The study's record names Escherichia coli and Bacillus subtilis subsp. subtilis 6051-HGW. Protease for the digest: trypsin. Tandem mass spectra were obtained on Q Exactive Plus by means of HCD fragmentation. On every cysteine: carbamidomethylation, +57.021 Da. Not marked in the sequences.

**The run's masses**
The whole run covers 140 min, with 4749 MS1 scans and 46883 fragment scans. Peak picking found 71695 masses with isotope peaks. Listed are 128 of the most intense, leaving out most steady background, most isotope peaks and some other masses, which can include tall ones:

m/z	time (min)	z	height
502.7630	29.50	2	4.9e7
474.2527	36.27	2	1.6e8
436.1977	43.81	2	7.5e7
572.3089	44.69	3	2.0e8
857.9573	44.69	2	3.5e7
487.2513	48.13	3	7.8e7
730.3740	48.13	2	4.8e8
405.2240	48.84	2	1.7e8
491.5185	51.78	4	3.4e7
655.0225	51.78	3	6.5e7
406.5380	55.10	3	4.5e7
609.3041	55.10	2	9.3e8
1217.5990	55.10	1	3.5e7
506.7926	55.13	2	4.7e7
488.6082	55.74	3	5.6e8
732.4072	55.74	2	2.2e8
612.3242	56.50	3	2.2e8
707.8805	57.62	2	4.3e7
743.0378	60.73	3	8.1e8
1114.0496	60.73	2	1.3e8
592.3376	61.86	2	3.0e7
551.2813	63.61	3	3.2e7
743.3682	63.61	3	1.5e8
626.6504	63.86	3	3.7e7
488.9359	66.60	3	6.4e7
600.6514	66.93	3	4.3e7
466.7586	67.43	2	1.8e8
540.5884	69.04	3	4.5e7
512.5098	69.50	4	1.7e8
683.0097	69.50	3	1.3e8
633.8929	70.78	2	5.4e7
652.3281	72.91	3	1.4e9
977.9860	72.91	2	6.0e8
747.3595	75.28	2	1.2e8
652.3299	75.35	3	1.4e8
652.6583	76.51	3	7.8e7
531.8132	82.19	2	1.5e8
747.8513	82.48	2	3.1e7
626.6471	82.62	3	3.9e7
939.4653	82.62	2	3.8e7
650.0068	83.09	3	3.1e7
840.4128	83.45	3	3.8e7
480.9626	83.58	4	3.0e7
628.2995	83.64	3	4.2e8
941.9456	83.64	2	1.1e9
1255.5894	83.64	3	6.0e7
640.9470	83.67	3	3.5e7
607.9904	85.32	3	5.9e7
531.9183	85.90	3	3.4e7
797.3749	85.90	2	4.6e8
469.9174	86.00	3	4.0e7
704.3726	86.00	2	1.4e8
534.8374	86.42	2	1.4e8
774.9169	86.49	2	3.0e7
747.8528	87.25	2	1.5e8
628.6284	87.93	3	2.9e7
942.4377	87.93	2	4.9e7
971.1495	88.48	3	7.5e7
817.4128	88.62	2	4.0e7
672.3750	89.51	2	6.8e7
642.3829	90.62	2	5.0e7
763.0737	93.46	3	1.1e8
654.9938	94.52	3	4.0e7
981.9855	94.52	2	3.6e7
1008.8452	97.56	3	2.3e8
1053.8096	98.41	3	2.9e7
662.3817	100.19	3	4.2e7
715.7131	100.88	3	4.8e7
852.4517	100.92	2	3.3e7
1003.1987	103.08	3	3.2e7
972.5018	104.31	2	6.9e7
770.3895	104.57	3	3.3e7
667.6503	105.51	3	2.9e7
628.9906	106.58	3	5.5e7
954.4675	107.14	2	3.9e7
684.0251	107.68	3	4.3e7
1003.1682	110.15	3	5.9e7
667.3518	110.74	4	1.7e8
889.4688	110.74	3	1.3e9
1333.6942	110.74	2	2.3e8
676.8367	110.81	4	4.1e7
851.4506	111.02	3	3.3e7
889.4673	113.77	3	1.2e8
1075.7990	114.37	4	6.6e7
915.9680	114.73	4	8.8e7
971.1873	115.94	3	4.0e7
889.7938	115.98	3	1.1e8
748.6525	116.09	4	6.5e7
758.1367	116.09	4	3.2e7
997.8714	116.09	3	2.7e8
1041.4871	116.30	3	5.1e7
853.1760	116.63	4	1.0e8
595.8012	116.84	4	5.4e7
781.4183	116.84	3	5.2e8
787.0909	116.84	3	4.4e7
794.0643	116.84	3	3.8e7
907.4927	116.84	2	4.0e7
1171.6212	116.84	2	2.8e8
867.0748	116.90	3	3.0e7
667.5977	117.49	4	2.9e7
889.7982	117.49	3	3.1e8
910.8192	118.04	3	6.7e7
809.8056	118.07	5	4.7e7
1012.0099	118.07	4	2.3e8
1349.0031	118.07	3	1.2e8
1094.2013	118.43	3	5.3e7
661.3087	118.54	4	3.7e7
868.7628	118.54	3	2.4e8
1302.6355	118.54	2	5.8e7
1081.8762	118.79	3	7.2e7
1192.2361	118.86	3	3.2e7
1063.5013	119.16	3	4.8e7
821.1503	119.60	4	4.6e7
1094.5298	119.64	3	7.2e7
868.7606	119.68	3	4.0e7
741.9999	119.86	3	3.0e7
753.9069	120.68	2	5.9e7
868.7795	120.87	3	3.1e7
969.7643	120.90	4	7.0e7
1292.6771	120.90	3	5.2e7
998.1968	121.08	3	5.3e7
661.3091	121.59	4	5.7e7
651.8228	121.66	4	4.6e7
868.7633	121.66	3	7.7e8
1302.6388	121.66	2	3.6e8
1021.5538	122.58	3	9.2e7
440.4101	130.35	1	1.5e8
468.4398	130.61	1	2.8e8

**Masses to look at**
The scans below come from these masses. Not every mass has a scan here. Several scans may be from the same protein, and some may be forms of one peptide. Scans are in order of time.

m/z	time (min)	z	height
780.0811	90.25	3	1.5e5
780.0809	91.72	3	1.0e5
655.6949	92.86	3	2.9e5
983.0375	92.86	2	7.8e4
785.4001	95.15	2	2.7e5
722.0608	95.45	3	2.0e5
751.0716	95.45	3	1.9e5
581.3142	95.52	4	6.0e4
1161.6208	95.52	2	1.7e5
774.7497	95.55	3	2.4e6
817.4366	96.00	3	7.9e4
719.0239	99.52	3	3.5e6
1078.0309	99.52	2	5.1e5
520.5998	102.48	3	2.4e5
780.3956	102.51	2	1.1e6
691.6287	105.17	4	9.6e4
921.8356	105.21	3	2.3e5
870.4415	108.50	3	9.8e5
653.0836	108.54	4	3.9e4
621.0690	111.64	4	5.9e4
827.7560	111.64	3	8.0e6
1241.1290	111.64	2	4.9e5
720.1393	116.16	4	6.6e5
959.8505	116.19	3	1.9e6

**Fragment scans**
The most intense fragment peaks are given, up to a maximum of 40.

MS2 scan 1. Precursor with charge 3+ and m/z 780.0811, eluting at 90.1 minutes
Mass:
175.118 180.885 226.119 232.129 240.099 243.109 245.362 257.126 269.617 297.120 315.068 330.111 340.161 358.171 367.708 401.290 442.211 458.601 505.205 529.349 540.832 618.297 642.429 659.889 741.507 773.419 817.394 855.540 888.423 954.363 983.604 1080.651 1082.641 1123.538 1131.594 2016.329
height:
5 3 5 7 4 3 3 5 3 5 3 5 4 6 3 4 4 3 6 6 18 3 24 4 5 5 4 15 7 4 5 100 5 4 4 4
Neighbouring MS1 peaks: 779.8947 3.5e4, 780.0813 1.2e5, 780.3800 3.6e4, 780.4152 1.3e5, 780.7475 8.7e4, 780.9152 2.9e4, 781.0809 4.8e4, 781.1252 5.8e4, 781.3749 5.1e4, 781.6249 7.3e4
Labelled peaks: y1+ 175.12 | int QP 226.12 | int NQ 243.11 | int QQ 257.13 | b4-H2O+ 340.16 | b4+ 358.17 | y3+ 401.29 | b5+ 505.21 | y4+ 529.35 | y9++ 540.83 | b6+ 618.30 | y5+ 642.43 | y6+ 741.51 | b8+ 817.39 | y7+ 855.54 | b9+ 888.42 | y8+ 983.60 | y9+ 1080.65
Plausible peptides: {"ASQAM[Oxidation]LAQANQQPQNVLQLLR": "almost certain"}
Source protein: Flagellin (hag, P02968) (or a close relative)

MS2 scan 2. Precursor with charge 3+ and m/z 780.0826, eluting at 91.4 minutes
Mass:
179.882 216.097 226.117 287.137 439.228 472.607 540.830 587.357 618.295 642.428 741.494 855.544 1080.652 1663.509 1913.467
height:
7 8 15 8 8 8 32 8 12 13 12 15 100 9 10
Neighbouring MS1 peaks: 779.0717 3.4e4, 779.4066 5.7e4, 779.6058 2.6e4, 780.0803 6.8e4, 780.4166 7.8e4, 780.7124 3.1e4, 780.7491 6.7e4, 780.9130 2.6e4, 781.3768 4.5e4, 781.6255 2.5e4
Same precursor as scan 1. Shared peaks include that scan's b6+, y5+, y6+, y7+, y9+ and y9++.
Labelled peaks: int SQ 216.10 | int QP 226.12 | b3+ 287.14 | int PQNV 439.23 | y9++ 540.83 | b6+ 618.30 | y5+ 642.43 | y6+ 741.49 | y7+ 855.54 | y9+ 1080.65
Plausible peptides: {"ASQAM[Oxidation]LAQANQQPQNVLQLLR": "highly likely"}
Source protein: Flagellin (hag, P02968) (or a close relative)

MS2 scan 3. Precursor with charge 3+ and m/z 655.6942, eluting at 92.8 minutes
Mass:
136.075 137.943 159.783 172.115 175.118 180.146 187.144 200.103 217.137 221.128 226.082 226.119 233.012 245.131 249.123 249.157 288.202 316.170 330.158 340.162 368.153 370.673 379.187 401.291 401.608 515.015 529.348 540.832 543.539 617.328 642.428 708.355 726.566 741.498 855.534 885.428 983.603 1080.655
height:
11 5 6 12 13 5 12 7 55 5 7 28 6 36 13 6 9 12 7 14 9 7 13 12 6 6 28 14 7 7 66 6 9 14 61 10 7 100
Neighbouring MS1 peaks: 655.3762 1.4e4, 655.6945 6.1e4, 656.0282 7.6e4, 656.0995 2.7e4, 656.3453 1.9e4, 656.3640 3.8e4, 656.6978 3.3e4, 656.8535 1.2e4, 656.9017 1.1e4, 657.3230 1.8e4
Compared with scan 1, the neutral mass is about 373.16 Da lighter. Recurring here: that scan's y3+, y4+, y5+, y6+, y7+, y8+, y9+ and y9++. Moved by the same mass: that scan's b6+ to 245.13 (b2+ here).
Labelled peaks: y1+ 175.12 | int AQ 200.10 | a2+ 217.14 | int QP 226.12 | b2+ 245.13 | y2+ 288.20 | b3+ 316.17 | int PQN 340.16 | y3+ 401.29 | y4+ 529.35 | y9++ 540.83 | y5+ 642.43 | y6+ 741.50 | y7+ 855.53 | b8+ 885.43 | y8+ 983.60 | y9+ 1080.66
Plausible peptides: {"MLAQANQQPQNVLQLLR": "almost certain"}
Source protein: Flagellin (hag, P02968) (or a close relative)

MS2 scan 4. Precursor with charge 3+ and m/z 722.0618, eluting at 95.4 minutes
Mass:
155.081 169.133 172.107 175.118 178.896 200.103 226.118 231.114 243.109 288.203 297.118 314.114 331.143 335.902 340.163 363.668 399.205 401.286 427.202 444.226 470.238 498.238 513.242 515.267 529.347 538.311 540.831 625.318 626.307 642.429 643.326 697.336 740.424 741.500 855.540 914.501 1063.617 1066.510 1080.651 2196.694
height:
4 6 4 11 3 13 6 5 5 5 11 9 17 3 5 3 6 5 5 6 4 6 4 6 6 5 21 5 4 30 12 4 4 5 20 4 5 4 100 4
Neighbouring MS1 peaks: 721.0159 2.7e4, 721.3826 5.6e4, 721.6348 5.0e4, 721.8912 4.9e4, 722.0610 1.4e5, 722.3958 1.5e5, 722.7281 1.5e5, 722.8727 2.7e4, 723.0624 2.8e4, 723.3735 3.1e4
Compared with scan 3, the neutral mass is about 199.10 Da heavier. Recurring here: that scan's y2+, y3+, y4+, y5+, y6+, y7+, y9+ and y9++. Shifted by that mass: that scan's b2+ to 444.23 (b4+ here), b3+ to 515.27 (b5+ here).
Labelled peaks: a2+ 172.11 | y1+ 175.12 | b2+ 200.10 | int QP 226.12 | int NQ 243.11 | y2+ 288.20 | b3-NH3+ 314.11 | b3+ 331.14 | int PQN 340.16 | y3+ 401.29 | b4-NH3+ 427.20 | b4+ 444.23 | b5-NH3+ 498.24 | b5+ 515.27 | y4+ 529.35 | y9++ 540.83 | b6-H2O+ 625.32 | y5+ 642.43 | b6+ 643.33 | b7-NH3+ 697.34 | y6+ 741.50 | y7+ 855.54 | y9-NH3+ 1063.62 | b10-H2O+ 1066.51 | y9+ 1080.65
Plausible peptides: {"QAMLAQANQQPQNVLQLLR": "almost certain"}
Source protein: Flagellin (hag, P02968) (or a close relative)

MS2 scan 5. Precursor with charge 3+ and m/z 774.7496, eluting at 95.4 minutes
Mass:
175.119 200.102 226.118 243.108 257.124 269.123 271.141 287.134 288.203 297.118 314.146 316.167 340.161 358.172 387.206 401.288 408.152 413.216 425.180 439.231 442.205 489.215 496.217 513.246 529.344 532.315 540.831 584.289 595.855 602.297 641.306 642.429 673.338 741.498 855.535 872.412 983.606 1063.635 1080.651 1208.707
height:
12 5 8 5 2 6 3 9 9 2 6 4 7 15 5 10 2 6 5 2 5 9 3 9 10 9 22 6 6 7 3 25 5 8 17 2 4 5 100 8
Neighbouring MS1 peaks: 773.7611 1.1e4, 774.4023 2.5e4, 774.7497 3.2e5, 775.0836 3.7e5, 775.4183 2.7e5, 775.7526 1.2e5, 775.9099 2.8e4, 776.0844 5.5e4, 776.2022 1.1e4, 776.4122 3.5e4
Against scan 1, the neutral mass is about 15.99 Da lighter. The peaks in common include that scan's y3+, y4+, y5+, y6+, y7+, y8+, y9+ and y9++. Moved by the same mass: that scan's b5+ to 489.22, b6+ to 602.30.
Labelled peaks: y1+ 175.12 | int QA 200.10 | int QP 226.12 | int NQ 243.11 | int QQ 257.12 | b3-H2O+ 269.12 | int AQA 271.14 | b3+ 287.13 | y2+ 288.20 | int QAN 314.15 | int AML 316.17 | b4-H2O+ 340.16 | b4+ 358.17 | int AMLA 387.21 | y3+ 401.29 | int PQNV 439.23 | int QANQ 442.21 | b5+ 489.22 | y4+ 529.34 | y9-NH3++ 532.32 | y9++ 540.83 | b6-H2O+ 584.29 | b6+ 602.30 | y5+ 642.43 | b7+ 673.34 | y6+ 741.50 | y7+ 855.54 | y8+ 983.61 | y9-NH3+ 1063.64 | y9+ 1080.65 | y10+ 1208.71
Plausible peptides: {"ASQAMLAQANQQPQNVLQLLR": "almost certain"}
Source protein: Flagellin (hag, P02968) (or a close relative)

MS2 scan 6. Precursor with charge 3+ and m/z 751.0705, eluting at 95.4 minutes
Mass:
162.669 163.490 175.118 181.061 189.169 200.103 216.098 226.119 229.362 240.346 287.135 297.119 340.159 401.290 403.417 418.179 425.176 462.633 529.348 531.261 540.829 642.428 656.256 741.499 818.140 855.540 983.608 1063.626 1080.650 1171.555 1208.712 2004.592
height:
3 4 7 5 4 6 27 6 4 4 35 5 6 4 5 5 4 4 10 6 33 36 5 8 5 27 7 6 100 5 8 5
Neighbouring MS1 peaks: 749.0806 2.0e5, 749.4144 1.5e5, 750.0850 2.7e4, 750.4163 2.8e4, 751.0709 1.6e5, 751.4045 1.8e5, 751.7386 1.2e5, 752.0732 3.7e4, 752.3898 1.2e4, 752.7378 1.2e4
Against scan 5, this peptide measures about 71.04 Da lighter. The peaks in common include that scan's y4+, y5+, y6+, y7+, y8+, y9+, y9++ and y10+. Shifted by that mass: that scan's b3+ to 216.10 (b2+ here), b4+ to 287.14 (b3+ here), b5+ to 418.18 (b4+ here), b6+ to 531.26 (b5+ here).
Labelled peaks: y1+ 175.12 | int QA 200.10 | b2+ 216.10 | int QP 226.12 | b3+ 287.14 | int PQN 340.16 | y3+ 401.29 | b4+ 418.18 | y4+ 529.35 | b5+ 531.26 | y9++ 540.83 | y5+ 642.43 | y6+ 741.50 | y7+ 855.54 | y8+ 983.61 | y9-NH3+ 1063.63 | y9+ 1080.65 | b11+ 1171.56 | y10+ 1208.71
Plausible peptides: {"SQAMLAQANQQPQNVLQLLR": "almost certain"}
Source protein: Flagellin (hag, P02968) (or a close relative)

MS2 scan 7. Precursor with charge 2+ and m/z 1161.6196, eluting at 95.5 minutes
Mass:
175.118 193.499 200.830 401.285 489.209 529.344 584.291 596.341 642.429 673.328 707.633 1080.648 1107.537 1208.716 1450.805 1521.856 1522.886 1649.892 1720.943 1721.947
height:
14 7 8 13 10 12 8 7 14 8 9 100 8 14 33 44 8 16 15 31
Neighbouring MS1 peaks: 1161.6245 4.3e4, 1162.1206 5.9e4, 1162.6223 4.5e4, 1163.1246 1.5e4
Same neutral mass as scan 5, at another charge and at about the same time. The peaks in common include scan 5's b5+, b7+, y1+, y3+, y4+, y5+, y9+ and y10+.
Labelled peaks: y1+ 175.12 | y3+ 401.29 | b5+ 489.21 | y4+ 529.34 | b6-H2O+ 584.29 | y10-NH3++ 596.34 | y5+ 642.43 | b7+ 673.33 | y9+ 1080.65 | y10+ 1208.72 | y12+ 1450.81 | y13+ 1521.86 | y14+ 1649.89 | y15+ 1720.94 | y15+ isotope 1721.95
Plausible peptides: {"ASQAMLAQANQQPQNVLQLLR": "almost certain"}
Source protein: Flagellin (hag, P02968) (or a close relative)

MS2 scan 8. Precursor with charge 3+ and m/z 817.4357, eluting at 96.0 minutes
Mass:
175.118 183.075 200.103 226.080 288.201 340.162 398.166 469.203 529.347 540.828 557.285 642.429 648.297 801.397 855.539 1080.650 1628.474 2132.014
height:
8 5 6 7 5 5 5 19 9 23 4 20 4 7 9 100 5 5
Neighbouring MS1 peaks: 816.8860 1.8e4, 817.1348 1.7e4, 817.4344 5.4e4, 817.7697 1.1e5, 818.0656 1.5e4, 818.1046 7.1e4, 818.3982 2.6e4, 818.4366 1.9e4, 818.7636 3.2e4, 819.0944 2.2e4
Compared with scan 5, this peptide measures about 128.06 Da heavier. Shared peaks include scan 5's y1+, y2+, y4+, y5+, y7+, y9+ and y9++. Moved by the same mass: that scan's b7+ to 801.40 (b8+ here).
Labelled peaks: y1+ 175.12 | b2-NH3+ 183.08 | b2+ 200.10 | y2+ 288.20 | int PQN 340.16 | b4-NH3+ 398.17 | b5-NH3+ 469.20 | y4+ 529.35 | y9++ 540.83 | y5+ 642.43 | b8+ 801.40 | y7+ 855.54 | y9+ 1080.65
Plausible peptides: {"QASQAMLAQANQQPQNVLQLLR": "highly likely"}
Source protein: Flagellin (hag, P02968) (or a close relative)

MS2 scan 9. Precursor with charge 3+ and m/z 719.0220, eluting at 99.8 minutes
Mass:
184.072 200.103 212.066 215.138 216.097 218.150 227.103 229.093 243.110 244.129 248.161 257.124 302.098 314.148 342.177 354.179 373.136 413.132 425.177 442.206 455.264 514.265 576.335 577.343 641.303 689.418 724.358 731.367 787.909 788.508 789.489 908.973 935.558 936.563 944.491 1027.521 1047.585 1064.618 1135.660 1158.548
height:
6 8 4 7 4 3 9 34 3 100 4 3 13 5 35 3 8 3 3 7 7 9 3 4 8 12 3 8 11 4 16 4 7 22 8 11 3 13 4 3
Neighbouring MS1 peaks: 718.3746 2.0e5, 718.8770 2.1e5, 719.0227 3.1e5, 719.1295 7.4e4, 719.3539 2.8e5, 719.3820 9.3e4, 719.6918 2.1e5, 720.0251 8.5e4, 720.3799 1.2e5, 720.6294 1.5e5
Labelled peaks: int QA 200.10 | b2-NH3+ 212.07 | int SQ 216.10 | y2-NH3+ 227.10 | b2+ 229.09 | int NQ 243.11 | y2+ 244.13 | int QQ 257.12 | int QAN 314.15 | b3+ 342.18 | y3-H2O+ 354.18 | int QANQ 442.21 | b4+ 455.26 | b7-NH3+ 724.36 | b10+ 1027.52 | b11+ 1158.55
Plausible peptides: {"NNILSQASQAMLAQANQQPQ": "highly likely"}
Source protein: Flagellin (hag, P02968)

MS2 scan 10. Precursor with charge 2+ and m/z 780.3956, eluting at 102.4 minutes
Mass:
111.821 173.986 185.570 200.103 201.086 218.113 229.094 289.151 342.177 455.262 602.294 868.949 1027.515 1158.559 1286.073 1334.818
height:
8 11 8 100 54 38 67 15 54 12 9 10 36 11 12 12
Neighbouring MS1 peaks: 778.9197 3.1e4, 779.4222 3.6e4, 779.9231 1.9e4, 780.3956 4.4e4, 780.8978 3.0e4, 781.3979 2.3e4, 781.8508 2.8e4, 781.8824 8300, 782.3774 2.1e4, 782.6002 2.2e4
Against scan 9, this peptide measures about 595.27 Da lighter. Shared peaks include scan 9's b2+, b3+, b4+, b10+ and b11+.
Labelled peaks: y2-H2O+ 200.10 | y2-NH3+ 201.09 | y2+ 218.11 | b2+ 229.09 | y3+ 289.15 | b3+ 342.18 | b4+ 455.26 | b10+ 1027.52 | b11+ 1158.56
Plausible peptides: {"NNILSQASQAMLAQA": "almost certain"}
Source protein: Flagellin (hag, P02968)

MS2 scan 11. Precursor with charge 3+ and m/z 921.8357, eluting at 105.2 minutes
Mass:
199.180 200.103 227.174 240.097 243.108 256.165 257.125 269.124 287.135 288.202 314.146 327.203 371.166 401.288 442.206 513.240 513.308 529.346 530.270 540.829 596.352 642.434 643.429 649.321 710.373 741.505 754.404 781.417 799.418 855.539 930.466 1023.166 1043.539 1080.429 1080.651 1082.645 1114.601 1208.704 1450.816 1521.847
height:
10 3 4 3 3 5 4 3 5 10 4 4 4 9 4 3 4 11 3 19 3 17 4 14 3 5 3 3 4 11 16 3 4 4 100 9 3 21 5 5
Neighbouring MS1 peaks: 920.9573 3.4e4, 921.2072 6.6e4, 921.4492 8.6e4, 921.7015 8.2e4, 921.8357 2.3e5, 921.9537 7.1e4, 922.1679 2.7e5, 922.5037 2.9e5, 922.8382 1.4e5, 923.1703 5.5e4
Relative to scan 8, the neutral mass is about 313.20 Da heavier. The peaks in common include that scan's y2+, y4+, y5+, y7+, y9+ and y9++. Shifted by that mass: that scan's b2+ to 513.31 (b5+ here), b8+ to 1114.60 (b11+ here).
Labelled peaks: a2+ 199.18 | int QA 200.10 | b2+ 227.17 | int NQ 243.11 | int QQ 257.13 | int SQA-H2O 269.12 | int SQA 287.14 | y2+ 288.20 | int QAN 314.15 | int NVL 327.20 | int NQQ 371.17 | y3+ 401.29 | int QANQ 442.21 | b5+ 513.31 | y4+ 529.35 | y9++ 540.83 | y10-NH3++ 596.35 | y5+ 642.43 | b7-H2O+ 710.37 | y6+ 741.51 | b8-H2O+ 781.42 | b8+ 799.42 | y7+ 855.54 | b9+ 930.47 | b10+ 1043.54 | y9+ 1080.65 | b11+ 1114.60 | y10+ 1208.70 | y12+ 1450.82 | y13+ 1521.85
Plausible peptides: {"ILSQASQAMLAQANQQPQNVLQLLR": "almost certain"}
Source protein: Flagellin (hag, P02968)

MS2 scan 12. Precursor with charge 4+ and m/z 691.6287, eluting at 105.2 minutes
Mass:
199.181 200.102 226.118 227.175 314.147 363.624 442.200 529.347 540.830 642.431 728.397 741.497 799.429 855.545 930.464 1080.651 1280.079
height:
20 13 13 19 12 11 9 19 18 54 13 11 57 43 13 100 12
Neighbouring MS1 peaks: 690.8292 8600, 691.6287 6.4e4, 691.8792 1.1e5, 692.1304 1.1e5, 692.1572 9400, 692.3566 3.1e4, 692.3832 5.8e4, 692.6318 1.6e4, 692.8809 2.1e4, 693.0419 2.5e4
The same neutral mass as scan 11, at another charge and at about the same time. Shared peaks include that scan's b8+, b9+, y4+, y5+, y6+, y7+, y9+ and y9++.
Labelled peaks: a2+ 199.18 | int QA 200.10 | int QP 226.12 | b2+ 227.18 | int QAN 314.15 | y4+ 529.35 | y9++ 540.83 | y5+ 642.43 | b7+ 728.40 | y6+ 741.50 | b8+ 799.43 | y7+ 855.55 | b9+ 930.46 | y9+ 1080.65
Plausible peptides: {"ILSQASQAMLAQANQQPQNVLQLLR": "highly likely"}
Source protein: Flagellin (hag, P02968)

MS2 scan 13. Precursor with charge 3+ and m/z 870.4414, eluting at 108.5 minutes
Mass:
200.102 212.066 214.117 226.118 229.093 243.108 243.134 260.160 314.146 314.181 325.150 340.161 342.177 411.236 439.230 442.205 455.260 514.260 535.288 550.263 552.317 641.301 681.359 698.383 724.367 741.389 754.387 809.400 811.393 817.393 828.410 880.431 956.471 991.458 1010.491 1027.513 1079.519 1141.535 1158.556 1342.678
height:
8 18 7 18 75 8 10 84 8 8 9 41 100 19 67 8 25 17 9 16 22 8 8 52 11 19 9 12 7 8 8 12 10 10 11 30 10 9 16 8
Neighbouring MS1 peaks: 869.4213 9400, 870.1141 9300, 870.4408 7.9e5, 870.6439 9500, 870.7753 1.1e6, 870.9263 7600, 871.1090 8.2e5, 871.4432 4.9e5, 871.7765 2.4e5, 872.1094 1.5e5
Relative to scan 9, this peptide measures about 454.26 Da heavier. Recurring here: that scan's b2+, b3+, b4+, b10+ and b11+. Moved by the same mass: scan 9's y2+ to 698.38 (y6+ here).
Labelled peaks: int QA 200.10 | b2-NH3+ 212.07 | int NV 214.12 | int QP 226.12 | b2+ 229.09 | int NQ 243.11 | y2-NH3+ 243.13 | y2+ 260.16 | int QAN 314.15 | a3+ 314.18 | b3-NH3+ 325.15 | int PQN 340.16 | b3+ 342.18 | int PQNV 439.23 | int QANQ 442.21 | b4+ 455.26 | int PQNVL 552.32 | y6-NH3+ 681.36 | y6+ 698.38 | b7-NH3+ 724.37 | b7+ 741.39 | b8-NH3+ 811.39 | b9+ 956.47 | b10-NH3+ 1010.49 | b10+ 1027.51 | b11-NH3+ 1141.54 | b11+ 1158.56 | b13+ 1342.68
Plausible peptides: {"NNILSQASQAMLAQANQQPQNVLQ": "highly likely"}
Source protein: Flagellin (hag, P02968)

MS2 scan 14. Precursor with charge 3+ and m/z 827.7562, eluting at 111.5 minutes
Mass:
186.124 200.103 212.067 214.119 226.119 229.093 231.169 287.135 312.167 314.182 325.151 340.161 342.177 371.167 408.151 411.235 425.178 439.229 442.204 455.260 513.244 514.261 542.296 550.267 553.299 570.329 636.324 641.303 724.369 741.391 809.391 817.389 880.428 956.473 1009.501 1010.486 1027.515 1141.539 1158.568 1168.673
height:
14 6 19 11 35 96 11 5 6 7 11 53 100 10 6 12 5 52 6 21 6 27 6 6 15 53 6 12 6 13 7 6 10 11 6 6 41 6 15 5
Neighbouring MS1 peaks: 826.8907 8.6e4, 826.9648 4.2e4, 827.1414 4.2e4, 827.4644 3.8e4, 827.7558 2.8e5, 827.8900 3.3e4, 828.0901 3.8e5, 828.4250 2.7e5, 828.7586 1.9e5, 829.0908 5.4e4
Against scan 13, this peptide measures about 128.06 Da lighter. Shared peaks include scan 13's b2+, b3+, b4+, b7+, b9+, b10+ and b11+. Shifted by that mass: scan 13's y6+ to 570.33 (y5+ here).
Labelled peaks: int NV-CO 186.12 | int QA 200.10 | b2-NH3+ 212.07 | int NV 214.12 | int QP 226.12 | b2+ 229.09 | y2+ 231.17 | int SQA 287.14 | a3+ 314.18 | b3-NH3+ 325.15 | int PQN 340.16 | b3+ 342.18 | int NQQ 371.17 | int PQNV 439.23 | int QANQ 442.20 | b4+ 455.26 | b5+ 542.30 | y5-NH3+ 553.30 | y5+ 570.33 | b7-NH3+ 724.37 | b7+ 741.39 | b9+ 956.47 | b10-H2O+ 1009.50 | b10-NH3+ 1010.49 | b10+ 1027.52 | b11-NH3+ 1141.54 | b11+ 1158.57
Plausible peptides: {"NNILSQASQAMLAQANQQPQNVL": "highly likely"}
Source protein: Flagellin (hag, P02968)

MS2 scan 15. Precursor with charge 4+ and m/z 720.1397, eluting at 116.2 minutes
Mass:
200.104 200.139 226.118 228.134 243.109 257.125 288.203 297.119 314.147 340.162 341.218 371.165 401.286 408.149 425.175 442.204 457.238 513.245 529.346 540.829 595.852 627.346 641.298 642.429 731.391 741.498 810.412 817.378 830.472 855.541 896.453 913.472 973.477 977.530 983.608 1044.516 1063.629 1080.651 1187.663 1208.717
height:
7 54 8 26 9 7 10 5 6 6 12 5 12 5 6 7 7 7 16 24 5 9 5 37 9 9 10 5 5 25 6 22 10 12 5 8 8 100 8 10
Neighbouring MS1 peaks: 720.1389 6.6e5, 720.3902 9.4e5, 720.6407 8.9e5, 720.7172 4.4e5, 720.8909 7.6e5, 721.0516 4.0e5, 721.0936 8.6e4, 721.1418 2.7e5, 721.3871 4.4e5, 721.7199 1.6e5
Compared with scan 12, the neutral mass is about 114.04 Da heavier. Recurring here: that scan's y4+, y5+, y6+, y7+, y9+ and y9++. Shifted by that mass: scan 12's b2+ to 341.22 (b3+ here), b8+ to 913.47 (b9+ here), b9+ to 1044.52 (b10+ here).
Labelled peaks: int QA 200.10 | a2+ 200.14 | int QP 226.12 | b2+ 228.13 | int NQ 243.11 | int QQ 257.13 | y2+ 288.20 | int QAN 314.15 | int PQN 340.16 | b3+ 341.22 | int NQQ 371.17 | y3+ 401.29 | int QANQ 442.20 | y4+ 529.35 | y9++ 540.83 | b6+ 627.35 | y5+ 642.43 | y6+ 741.50 | y7+ 855.54 | b9-NH3+ 896.45 | b9+ 913.47 | y8+ 983.61 | b10+ 1044.52 | y9-NH3+ 1063.63 | y9+ 1080.65 | y10+ 1208.72
Plausible peptides: {"NILSQASQAMLAQANQQPQNVLQLLR": "almost certain"}
Source protein: Flagellin (hag, P02968)

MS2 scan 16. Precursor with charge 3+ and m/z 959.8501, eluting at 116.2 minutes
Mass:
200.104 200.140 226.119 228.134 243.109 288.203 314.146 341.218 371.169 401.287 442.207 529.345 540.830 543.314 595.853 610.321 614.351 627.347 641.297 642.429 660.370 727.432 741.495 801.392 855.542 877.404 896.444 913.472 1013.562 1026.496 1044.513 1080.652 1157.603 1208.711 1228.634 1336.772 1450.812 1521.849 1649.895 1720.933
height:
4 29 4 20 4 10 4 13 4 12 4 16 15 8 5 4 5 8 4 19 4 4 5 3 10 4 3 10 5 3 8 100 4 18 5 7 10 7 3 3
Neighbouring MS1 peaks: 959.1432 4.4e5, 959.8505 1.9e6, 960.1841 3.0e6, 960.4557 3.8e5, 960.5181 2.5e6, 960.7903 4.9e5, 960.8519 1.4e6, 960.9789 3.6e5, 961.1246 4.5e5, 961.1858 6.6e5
The same neutral mass as scan 15, in a different charge state and at about the same time. The peaks in common include that scan's y3+, y4+, y5+, y6+, y7+, y9+, y9++ and y10+.
Labelled peaks: int QA 200.10 | a2+ 200.14 | int QP 226.12 | b2+ 228.13 | int NQ 243.11 | y2+ 288.20 | int QAN 314.15 | b3+ 341.22 | int NQQ 371.17 | y3+ 401.29 | int QANQ 442.21 | y4+ 529.35 | y9++ 540.83 | b6-NH3+ 610.32 | b6+ 627.35 | y5+ 642.43 | y11-NH3++ 660.37 | y6+ 741.50 | y7+ 855.54 | b9-NH3+ 896.44 | b9+ 913.47 | b10-H2O+ 1026.50 | b10+ 1044.51 | y9+ 1080.65 | b11+ 1157.60 | y10+ 1208.71 | b12+ 1228.63 | y11+ 1336.77 | y12+ 1450.81 | y13+ 1521.85 | y14+ 1649.90 | y15+ 1720.93
Plausible peptides: {"NILSQASQAMLAQANQQPQNVLQLLR": "almost certain"}
Source protein: Flagellin (hag, P02968)

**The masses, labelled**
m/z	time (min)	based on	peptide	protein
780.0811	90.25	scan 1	ASQAM[Oxidation]LAQANQQPQNVLQLLR	hag (or a close relative)
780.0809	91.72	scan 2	ASQAM[Oxidation]LAQANQQPQNVLQLLR	hag (or a close relative)
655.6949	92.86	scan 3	MLAQANQQPQNVLQLLR	hag (or a close relative)
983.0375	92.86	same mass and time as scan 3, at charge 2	MLAQANQQPQNVLQLLR	hag (or a close relative)
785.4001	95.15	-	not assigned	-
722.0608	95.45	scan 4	QAMLAQANQQPQNVLQLLR	hag (or a close relative)
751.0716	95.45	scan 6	SQAMLAQANQQPQNVLQLLR	hag (or a close relative)
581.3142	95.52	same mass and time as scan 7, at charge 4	ASQAMLAQANQQPQNVLQLLR	hag (or a close relative)
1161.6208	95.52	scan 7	ASQAMLAQANQQPQNVLQLLR	hag (or a close relative)
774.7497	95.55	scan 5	ASQAMLAQANQQPQNVLQLLR	hag (or a close relative)
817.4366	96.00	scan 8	QASQAMLAQANQQPQNVLQLLR	hag (or a close relative)
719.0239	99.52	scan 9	NNILSQASQAMLAQANQQPQ	hag
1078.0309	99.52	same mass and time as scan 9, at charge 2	NNILSQASQAMLAQANQQPQ	hag
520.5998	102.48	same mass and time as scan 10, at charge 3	NNILSQASQAMLAQA	hag
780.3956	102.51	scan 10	NNILSQASQAMLAQA	hag
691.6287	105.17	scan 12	ILSQASQAMLAQANQQPQNVLQLLR	hag
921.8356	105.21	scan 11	ILSQASQAMLAQANQQPQNVLQLLR	hag
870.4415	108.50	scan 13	NNILSQASQAMLAQANQQPQNVLQ	hag
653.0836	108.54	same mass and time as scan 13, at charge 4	NNILSQASQAMLAQANQQPQNVLQ	hag
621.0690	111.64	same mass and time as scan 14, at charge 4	NNILSQASQAMLAQANQQPQNVL	hag
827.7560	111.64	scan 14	NNILSQASQAMLAQANQQPQNVL	hag
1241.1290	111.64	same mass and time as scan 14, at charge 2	NNILSQASQAMLAQANQQPQNVL	hag
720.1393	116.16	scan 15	NILSQASQAMLAQANQQPQNVLQLLR	hag
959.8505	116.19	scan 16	NILSQASQAMLAQANQQPQNVLQLLR	hag

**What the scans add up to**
- Scans 1, 2, 3, 4, 5, 6, 7, 8, 9, 10, 11, 12, 13, 14, 15 and 16: 11 peptides of Flagellin (hag, P02968). These scans cover residues 278-304 of its 304 residues. 5 of the peptides could also come from a close relative.